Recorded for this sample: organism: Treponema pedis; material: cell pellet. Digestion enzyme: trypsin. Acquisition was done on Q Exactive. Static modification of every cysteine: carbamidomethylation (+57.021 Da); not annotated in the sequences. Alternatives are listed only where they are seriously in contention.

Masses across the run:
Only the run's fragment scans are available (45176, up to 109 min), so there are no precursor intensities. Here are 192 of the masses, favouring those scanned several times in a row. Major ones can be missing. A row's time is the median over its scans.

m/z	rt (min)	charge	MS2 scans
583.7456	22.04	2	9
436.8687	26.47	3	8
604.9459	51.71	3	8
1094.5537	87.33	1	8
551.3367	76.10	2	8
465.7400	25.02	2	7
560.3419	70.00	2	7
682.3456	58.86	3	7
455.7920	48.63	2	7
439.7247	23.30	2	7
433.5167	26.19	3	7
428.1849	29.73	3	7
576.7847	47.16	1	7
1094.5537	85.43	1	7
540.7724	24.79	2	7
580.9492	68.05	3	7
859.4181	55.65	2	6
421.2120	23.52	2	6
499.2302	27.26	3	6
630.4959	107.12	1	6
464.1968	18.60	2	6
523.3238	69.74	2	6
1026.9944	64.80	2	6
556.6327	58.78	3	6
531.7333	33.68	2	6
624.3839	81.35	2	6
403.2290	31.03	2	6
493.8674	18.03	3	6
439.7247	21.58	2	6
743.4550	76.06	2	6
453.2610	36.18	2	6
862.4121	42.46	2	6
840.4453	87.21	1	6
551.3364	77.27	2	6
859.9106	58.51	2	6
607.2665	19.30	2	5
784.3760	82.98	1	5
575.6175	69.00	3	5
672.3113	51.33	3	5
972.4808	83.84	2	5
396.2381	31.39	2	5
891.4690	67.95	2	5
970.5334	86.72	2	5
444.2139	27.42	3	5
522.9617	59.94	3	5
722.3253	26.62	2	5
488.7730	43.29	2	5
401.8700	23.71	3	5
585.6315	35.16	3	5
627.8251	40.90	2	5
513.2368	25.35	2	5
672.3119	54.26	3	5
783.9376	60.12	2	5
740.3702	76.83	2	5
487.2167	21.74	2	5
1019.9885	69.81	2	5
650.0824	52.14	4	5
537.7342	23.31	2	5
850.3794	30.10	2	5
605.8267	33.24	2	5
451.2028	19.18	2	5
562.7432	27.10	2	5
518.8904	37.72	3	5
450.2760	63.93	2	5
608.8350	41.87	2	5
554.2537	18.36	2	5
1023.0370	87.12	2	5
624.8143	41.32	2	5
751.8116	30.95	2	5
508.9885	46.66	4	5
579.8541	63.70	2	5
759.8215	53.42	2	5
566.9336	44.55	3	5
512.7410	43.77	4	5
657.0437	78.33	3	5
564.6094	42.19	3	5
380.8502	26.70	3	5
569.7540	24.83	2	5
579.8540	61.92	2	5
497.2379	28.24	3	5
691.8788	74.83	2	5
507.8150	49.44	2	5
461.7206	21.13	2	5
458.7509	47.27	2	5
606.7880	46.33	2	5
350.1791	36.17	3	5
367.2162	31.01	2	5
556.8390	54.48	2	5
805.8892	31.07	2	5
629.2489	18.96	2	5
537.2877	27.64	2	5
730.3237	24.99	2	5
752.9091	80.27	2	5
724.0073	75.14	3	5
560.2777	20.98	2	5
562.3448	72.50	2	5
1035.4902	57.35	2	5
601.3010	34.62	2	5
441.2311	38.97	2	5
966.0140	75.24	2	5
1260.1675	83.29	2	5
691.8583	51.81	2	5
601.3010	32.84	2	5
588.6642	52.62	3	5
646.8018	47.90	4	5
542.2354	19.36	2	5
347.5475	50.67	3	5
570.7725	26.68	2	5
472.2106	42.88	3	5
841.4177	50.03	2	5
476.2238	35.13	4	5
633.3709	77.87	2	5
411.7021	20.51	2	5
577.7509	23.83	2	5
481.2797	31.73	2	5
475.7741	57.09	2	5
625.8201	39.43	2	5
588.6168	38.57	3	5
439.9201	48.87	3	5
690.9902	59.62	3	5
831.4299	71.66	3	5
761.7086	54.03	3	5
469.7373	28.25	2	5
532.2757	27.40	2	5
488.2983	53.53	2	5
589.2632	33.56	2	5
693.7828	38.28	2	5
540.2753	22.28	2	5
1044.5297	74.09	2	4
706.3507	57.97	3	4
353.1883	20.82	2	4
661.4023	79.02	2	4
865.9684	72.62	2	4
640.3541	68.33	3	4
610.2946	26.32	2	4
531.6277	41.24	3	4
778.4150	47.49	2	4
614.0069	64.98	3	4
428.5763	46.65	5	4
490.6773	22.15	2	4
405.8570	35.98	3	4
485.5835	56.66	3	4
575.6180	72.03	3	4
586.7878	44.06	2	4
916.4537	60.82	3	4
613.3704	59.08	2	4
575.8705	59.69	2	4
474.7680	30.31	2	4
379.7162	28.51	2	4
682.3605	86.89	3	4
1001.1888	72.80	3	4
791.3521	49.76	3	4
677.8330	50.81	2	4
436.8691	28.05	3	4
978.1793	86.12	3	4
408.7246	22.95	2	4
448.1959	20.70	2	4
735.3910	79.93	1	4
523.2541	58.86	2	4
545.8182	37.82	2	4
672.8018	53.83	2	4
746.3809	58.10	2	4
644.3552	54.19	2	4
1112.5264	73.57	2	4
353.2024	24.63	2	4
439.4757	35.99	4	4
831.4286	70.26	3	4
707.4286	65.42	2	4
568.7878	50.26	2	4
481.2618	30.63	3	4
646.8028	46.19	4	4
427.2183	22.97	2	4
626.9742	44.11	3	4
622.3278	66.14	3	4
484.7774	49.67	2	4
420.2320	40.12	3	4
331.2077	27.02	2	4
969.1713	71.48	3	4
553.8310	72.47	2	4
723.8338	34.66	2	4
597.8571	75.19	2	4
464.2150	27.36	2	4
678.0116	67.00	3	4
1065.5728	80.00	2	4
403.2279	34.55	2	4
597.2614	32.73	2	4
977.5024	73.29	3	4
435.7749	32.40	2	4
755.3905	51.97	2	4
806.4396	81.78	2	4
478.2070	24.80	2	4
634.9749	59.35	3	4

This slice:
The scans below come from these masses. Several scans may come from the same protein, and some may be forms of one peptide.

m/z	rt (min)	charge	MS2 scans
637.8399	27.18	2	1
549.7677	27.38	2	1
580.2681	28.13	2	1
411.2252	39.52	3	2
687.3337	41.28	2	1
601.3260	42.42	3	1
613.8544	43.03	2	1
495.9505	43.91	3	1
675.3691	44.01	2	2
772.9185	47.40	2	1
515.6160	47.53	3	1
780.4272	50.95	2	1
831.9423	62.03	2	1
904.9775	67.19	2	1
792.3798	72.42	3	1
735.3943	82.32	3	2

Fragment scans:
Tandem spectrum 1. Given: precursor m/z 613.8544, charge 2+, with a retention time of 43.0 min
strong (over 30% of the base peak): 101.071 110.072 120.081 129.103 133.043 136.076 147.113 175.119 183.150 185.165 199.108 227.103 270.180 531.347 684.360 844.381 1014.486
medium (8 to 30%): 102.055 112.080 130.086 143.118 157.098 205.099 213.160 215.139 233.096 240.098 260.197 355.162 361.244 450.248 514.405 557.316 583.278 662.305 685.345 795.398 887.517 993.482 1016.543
Proposed peptide: LPEQDIAVTLK (prob. 0.99)
Protein: Lipoprotein (TPE_0350, S6A2P1, Treponema pedis)
Fragment assignments: 147.11: y1, 260.20: y2, 361.24: y3, 531.35: y5, 887.52: y8, 1016.54: y9, 557.32: y10(2+), 583.28: b5, 129.10: y1-H2O, 130.09: y1-NH3, 183.15: a2, 355.16: int(PEQ), 101.07: immonium Q, 102.06: immonium E

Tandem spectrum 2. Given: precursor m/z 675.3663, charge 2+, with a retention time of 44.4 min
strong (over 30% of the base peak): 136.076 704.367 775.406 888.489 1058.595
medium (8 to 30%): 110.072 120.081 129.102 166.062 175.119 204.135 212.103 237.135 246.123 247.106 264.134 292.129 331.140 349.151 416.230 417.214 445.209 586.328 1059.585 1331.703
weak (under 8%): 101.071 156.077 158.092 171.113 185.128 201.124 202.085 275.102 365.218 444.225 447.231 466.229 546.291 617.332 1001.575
Proposed peptide: QYGLLASAVGQSR (prob. 0.99)
Protein: DNA polymerase III subunit gamma/tau (dnaX, S5ZSG9, Treponema pedis)
Fragment assignments: 175.12: y1, 447.23: y4, 617.33: y6, 704.37: y7, 775.41: y8, 888.49: y9, 1001.58: y10, 1058.60: y11, 292.13: b2, 349.15: b3, 158.09: y1-NH3, 275.10: b2-NH3, 331.14: b3-H2O, 444.23: b4-H2O, 445.21: b4-NH3, 101.07: a1, 264.13: a2, 171.11: int(GL), 185.13: int(LA), 136.08: immonium Y

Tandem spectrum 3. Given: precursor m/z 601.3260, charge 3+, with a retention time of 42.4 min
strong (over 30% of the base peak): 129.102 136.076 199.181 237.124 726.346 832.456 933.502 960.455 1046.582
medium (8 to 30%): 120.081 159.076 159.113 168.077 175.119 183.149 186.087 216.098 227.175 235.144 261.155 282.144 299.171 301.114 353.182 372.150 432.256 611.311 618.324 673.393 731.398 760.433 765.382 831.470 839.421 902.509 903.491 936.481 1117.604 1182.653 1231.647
Proposed peptide: IISAGENAITTLADREK (prob. 0.99)
Protein: FecR protein domain-containing protein (TPE_2136, S5ZW88, Treponema pedis)
Fragment assignments: 432.26: y3, 618.32: y5, 731.40: y6, 832.46: y7, 933.50: y8, 1046.58: y9, 1117.60: y10, 1231.65: y11, 227.18: b2, 129.10: y1-H2O, 199.18: a2, 216.10: int(SAG), 299.17: int(NAI), 301.11: int(GEN), 372.15: int(AGEN)

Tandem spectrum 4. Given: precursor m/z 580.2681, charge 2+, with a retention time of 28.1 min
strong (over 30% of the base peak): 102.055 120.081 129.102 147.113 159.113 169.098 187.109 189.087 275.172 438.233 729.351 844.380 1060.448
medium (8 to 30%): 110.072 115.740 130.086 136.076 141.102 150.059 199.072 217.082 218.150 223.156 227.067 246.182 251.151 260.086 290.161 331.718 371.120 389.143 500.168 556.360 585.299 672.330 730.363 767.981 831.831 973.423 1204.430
Proposed peptide: VSEDGSFYGAK (prob. 0.99)
Protein: Lipoprotein (TPE_0350, S6A2P1, Treponema pedis)
Fragment assignments: 147.11: y1, 218.15: y2, 275.17: y3, 438.23: y4, 585.30: y5, 672.33: y6, 729.35: y7, 844.38: y8, 973.42: y9, 1060.45: y10, 187.11: b2, 129.10: y1-H2O, 130.09: y1-NH3, 169.10: b2-H2O, 159.11: a2, 189.09: int(SE-CO), 199.07: int(SE-H2O), 217.08: int(SE), 260.09: int(DGS), 102.06: immonium E, 120.08: immonium F, 136.08: immonium Y

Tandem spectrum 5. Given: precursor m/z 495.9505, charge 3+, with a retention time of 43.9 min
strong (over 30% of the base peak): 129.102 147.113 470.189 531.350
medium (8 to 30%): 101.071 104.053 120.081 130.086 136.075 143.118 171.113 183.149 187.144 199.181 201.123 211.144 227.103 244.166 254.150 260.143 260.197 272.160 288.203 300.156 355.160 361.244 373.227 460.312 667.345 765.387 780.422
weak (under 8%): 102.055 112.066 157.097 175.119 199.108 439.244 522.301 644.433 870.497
Relative to scan 1, the neutral mass is about 259.14 Da heavier. Shared peaks include scan 1's y1, y2, y3 and y5.
Proposed peptide: MKLPEQDIAVTLK (prob. 0.99)
Protein: Lipoprotein (TPE_0350, S6A2P1, Treponema pedis)
Fragment assignments: 147.11: y1, 260.20: y2, 361.24: y3, 460.31: y4, 531.35: y5, 644.43: y6, 260.14: b2, 373.23: b3, 129.10: y1-H2O, 130.09: y1-NH3, 870.50: y8-NH3, 254.15: int(AVT-H2O), 272.16: int(AVT), 300.16: int(DIA), 355.16: int(PEQ), 470.19: int(PEQD), 101.07: immonium Q, 102.06: immonium E, 104.05: immonium M

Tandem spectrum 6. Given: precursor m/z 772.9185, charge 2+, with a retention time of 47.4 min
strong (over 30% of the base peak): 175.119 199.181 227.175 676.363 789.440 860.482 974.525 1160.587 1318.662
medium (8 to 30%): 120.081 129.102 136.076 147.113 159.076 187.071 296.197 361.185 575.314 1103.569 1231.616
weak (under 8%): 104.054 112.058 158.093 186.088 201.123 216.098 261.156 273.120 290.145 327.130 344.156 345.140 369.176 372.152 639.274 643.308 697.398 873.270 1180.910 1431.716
Compared with scan 3, the neutral mass is about 257.13 Da lighter. The peaks in common include scan 3's b2. Moved by the same mass: that scan's y3 to 175.12 (y1 here), y5 to 361.19 (y3 here), y7 to 575.31 (y5 here), y8 to 676.36 (y6 here), y9 to 789.44 (y7 here).
Proposed peptide: IISAGENAITTLADR (prob. 0.99)
Protein: FecR protein domain-containing protein (TPE_2136, S5ZW88, Treponema pedis)
Fragment assignments: 175.12: y1, 290.15: y2, 361.19: y3, 575.31: y5, 676.36: y6, 789.44: y7, 860.48: y8, 974.53: y9, 1103.57: y10, 1160.59: y11, 1231.62: y12, 1318.66: y13, 227.18: b2, 158.09: y1-NH3, 273.12: y2-NH3, 344.16: y3-NH3, 296.20: b3-H2O, 199.18: a2, 159.08: int(SA), 186.09: int(NA), 187.07: int(GE), 201.12: int(IS), 216.10: int(SAG), 345.14: int(SAGE), 372.15: int(AGEN)

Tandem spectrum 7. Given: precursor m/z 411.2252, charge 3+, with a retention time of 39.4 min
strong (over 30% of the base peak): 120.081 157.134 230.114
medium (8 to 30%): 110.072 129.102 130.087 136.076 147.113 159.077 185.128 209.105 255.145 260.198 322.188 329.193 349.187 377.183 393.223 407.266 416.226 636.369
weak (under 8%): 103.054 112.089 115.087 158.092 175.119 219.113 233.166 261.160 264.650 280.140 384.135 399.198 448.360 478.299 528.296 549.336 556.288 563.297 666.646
Proposed peptide: IAHAYLFSGPR (prob. 0.99)
Protein: DNA polymerase III subunit gamma/tau (dnaX, S5ZSG9, Treponema pedis)
Fragment assignments: 175.12: y1, 329.19: y3, 416.23: y4, 563.30: y5, 185.13: b2, 322.19: b3, 393.22: b4, 556.29: b5, 158.09: y1-NH3, 255.15: y2-NH3, 399.20: y4-NH3, 157.13: a2, 528.30: a5, 209.11: int(AH), 233.17: int(LF-CO), 261.16: int(LF), 280.14: int(AHA), 110.07: immonium H, 112.09: immonium R-NH3, 120.08: immonium F, 136.08: immonium Y

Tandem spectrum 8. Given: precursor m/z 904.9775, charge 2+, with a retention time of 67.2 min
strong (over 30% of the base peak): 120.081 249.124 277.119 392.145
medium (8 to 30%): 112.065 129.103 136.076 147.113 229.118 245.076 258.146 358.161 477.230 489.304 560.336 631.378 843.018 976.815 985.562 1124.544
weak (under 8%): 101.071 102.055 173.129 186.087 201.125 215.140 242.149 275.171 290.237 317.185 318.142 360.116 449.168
Proposed peptide: FEDLLGQEFVAATLQK (prob. 0.90)
Protein: DNA polymerase III subunit gamma/tau (dnaX, S5ZSG9, Treponema pedis)
Fragment assignments: 147.11: y1, 275.17: y2, 489.30: y4, 560.34: y5, 631.38: y6, 277.12: b2, 392.15: b3, 129.10: y1-H2O, 258.15: y2-NH3, 249.12: a2, 186.09: int(GQ), 201.13: int(DL-CO), 215.14: int(TL), 229.12: int(DL), 242.15: int(LQ), 245.08: int(ED), 358.16: int(EDL), 101.07: immonium Q, 102.06: immonium E, 120.08: immonium F

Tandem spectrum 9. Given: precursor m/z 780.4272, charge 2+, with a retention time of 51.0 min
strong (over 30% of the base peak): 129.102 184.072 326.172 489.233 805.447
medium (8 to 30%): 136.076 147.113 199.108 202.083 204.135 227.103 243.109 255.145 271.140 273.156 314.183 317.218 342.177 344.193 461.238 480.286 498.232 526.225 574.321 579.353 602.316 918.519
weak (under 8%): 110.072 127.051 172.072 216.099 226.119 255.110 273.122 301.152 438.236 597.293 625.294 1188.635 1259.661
Proposed peptide: GSGVAGNVIPEVYIGK (prob. 0.99)
Protein: Lipoprotein (TPE_0350, S6A2P1, Treponema pedis)
Fragment assignments: 147.11: y1, 204.14: y2, 317.22: y3, 480.29: y4, 579.35: y5, 805.45: y7, 202.08: b3, 301.15: b4, 129.10: y1-H2O, 127.05: b2-H2O, 184.07: b3-H2O, 526.23: b7-NH3, 625.29: b8-NH3, 273.16: a4, 172.07: int(GN), 199.11: int(PE-CO), 227.10: int(PE), 243.11: int(AGN), 271.14: int(GNV), 326.17: int(PEV), 342.18: int(VAGN), 489.23: int(PEVY), 602.32: int(PEVYI), 136.08: immonium Y

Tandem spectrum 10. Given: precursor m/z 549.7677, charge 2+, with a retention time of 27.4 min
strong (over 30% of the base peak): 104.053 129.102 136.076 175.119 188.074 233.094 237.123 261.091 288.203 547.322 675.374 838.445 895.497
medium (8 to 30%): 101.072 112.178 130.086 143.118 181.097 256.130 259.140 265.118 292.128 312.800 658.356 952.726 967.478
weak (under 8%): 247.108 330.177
Proposed peptide: MEYQVTATR (prob. 0.99)
Protein: DNA polymerase III subunit gamma/tau (dnaX, S5ZSG9, Treponema pedis)
Fragment assignments: 175.12: y1, 547.32: y5, 675.37: y6, 838.45: y7, 967.48: y8, 261.09: b2, 259.14: y2-NH3, 330.18: y3-NH3, 658.36: y6-NH3, 233.09: a2, 292.13: int(YQ), 101.07: immonium Q, 104.05: immonium M, 136.08: immonium Y

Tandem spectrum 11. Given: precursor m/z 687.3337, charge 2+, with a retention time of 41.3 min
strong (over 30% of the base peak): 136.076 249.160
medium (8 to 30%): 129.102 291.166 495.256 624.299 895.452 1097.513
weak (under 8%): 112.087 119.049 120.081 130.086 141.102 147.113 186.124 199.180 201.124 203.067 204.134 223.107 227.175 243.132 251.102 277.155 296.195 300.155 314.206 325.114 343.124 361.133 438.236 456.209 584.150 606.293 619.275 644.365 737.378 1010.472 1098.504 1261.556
Proposed peptide: IYSDGTLEGFSGK (prob. 0.99)
Protein: FecR protein domain-containing protein (TPE_2136, S5ZW88, Treponema pedis)
Fragment assignments: 147.11: y1, 204.13: y2, 291.17: y3, 438.24: y4, 495.26: y5, 624.30: y6, 737.38: y7, 895.45: y9, 1010.47: y10, 1097.51: y11, 277.16: b2, 129.10: y1-H2O, 130.09: y1-NH3, 186.12: y2-H2O, 606.29: y6-H2O, 619.28: b6-H2O, 249.16: a2, 203.07: int(SD), 223.11: int(YS-CO), 243.13: int(LE), 251.10: int(YS), 300.16: int(LEG), 361.13: int(SDGT), 120.08: immonium F, 136.08: immonium Y

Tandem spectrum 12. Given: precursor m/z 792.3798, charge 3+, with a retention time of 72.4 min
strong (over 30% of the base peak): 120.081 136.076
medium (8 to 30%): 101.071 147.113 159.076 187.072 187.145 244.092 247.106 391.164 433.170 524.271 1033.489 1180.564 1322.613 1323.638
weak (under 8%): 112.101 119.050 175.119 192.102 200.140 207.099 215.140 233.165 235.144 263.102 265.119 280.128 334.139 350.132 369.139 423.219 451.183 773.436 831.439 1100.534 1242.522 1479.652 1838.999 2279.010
Proposed peptide: DAYTLFDQVAAFSDGHITFEK (prob. 0.99)
Protein: DNA polymerase III subunit gamma/tau (dnaX, S5ZSG9, Treponema pedis)
Fragment assignments: 147.11: y1, 423.22: y3, 524.27: y4, 831.44: y7, 1033.49: y9, 1180.56: y10, 1322.61: y12, 187.07: b2, 350.13: b3, 451.18: b4, 433.17: b4-H2O, 159.08: a2, 187.15: int(TL-CO), 215.14: int(TL), 244.09: int(DQ), 247.11: int(YT-H2O), 263.10: int(FD), 265.12: int(YT), 391.16: int(FDQ), 101.07: immonium Q, 120.08: immonium F, 136.08: immonium Y

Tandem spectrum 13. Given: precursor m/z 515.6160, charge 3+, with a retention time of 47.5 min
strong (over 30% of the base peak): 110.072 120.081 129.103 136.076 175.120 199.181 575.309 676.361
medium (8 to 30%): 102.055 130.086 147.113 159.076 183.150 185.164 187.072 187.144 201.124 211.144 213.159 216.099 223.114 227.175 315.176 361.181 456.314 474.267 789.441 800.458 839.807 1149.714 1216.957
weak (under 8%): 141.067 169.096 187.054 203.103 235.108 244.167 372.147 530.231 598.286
Same neutral mass as scan 6, in a different charge state and at about the same time. The peaks in common include that scan's b2, y1, y3, y5, y6 and y7.
Proposed peptide: IISAGENAITTLADR (prob. 0.99)
Protein: FecR protein domain-containing protein (TPE_2136, S5ZW88, Treponema pedis)
Fragment assignments: 175.12: y1, 361.18: y3, 474.27: y4, 575.31: y5, 676.36: y6, 789.44: y7, 227.18: b2, 199.18: a2, 216.10: int(SAG), 102.06: immonium E

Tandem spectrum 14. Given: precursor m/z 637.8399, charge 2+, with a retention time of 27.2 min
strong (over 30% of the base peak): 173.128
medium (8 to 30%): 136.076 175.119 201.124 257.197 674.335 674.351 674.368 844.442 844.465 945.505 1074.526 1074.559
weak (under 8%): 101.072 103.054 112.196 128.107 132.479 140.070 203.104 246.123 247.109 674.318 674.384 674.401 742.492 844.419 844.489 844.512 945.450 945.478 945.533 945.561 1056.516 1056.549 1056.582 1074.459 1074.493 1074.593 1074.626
Proposed peptide: TVETGLSNQAVR (prob. 0.90)
Protein: DNA polymerase III subunit gamma/tau (dnaX, S5ZSG9, Treponema pedis)
Fragment assignments: 175.12: y1, 674.35: y6, 844.47: y8, 945.51: y9, 1074.56: y10, 201.12: b2, 1056.55: y10-H2O, 173.13: a2, 101.07: immonium Q

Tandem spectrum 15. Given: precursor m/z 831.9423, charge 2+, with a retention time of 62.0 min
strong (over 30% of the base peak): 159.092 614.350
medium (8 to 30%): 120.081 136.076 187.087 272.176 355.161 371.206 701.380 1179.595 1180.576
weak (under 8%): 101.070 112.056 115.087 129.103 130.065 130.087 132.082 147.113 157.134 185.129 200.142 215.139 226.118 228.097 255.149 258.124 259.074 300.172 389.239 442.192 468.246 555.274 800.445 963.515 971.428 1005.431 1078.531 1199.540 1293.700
Proposed peptide: LAWLTDYVSPQELK (prob. 0.99)
Protein: DNA polymerase III subunit gamma/tau (dnaX, S5ZSG9, Treponema pedis)
Fragment assignments: 147.11: y1, 389.24: y3, 614.35: y5, 701.38: y6, 800.45: y7, 963.52: y8, 1078.53: y9, 1179.60: y10, 185.13: b2, 371.21: b3, 129.10: y1-H2O, 130.09: y1-NH3, 157.13: a2, 215.14: int(LT), 226.12: int(PQ), 258.12: int(AW), 272.18: int(WL-CO), 300.17: int(WL), 355.16: int(PQE), 442.19: int(SPQE), 468.25: int(PQEL), 101.07: immonium Q, 136.08: immonium Y, 159.09: immonium W

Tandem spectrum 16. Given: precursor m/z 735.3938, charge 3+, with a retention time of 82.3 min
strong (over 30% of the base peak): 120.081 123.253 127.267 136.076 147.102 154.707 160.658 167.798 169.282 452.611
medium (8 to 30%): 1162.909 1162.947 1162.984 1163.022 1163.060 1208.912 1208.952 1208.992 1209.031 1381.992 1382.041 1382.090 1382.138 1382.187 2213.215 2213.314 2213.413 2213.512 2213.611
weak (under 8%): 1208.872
Proposed peptide: no confident match

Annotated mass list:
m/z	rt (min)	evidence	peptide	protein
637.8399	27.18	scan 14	TVETGLSNQAVR	dnaX
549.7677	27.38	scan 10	MEYQVTATR	dnaX
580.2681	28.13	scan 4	VSEDGSFYGAK	Lipoprotein (S6A2P1)
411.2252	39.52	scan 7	IAHAYLFSGPR	dnaX
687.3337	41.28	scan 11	IYSDGTLEGFSGK	FecR protein domain-containing protein (S5ZW88)
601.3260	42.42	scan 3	IISAGENAITTLADREK	FecR protein domain-containing protein (S5ZW88)
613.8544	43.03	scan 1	LPEQDIAVTLK	Lipoprotein (S6A2P1)
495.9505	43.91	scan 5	MKLPEQDIAVTLK	Lipoprotein (S6A2P1)
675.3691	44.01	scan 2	QYGLLASAVGQSR	dnaX
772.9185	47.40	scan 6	IISAGENAITTLADR	FecR protein domain-containing protein (S5ZW88)
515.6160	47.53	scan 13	IISAGENAITTLADR	FecR protein domain-containing protein (S5ZW88)
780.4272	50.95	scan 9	GSGVAGNVIPEVYIGK	Lipoprotein (S6A2P1)
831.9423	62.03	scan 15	LAWLTDYVSPQELK	dnaX
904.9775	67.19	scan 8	FEDLLGQEFVAATLQK	dnaX
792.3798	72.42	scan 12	DAYTLFDQVAAFSDGHITFEK	dnaX
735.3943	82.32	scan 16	not assigned	-

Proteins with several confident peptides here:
- Scans 1, 4, 5 and 9: 4 peptides of Lipoprotein (TPE_0350, S6A2P1, Treponema pedis). These scans cover residues 32-47 and 75-98 of its 137 residues.
- Scans 2, 7, 8, 10, 12, 14 and 15: 7 peptides of DNA polymerase III subunit gamma/tau (dnaX, S5ZSG9, Treponema pedis). These scans cover residues 1-9, 15-30, 37-47, 216-236, 356-369, 491-502 and 556-568 of its 678 residues.
- Scans 3, 6, 11 and 13: 3 peptides of FecR protein domain-containing protein (TPE_2136, S5ZW88, Treponema pedis). These scans cover residues 135-147 and 182-198 of its 230 residues.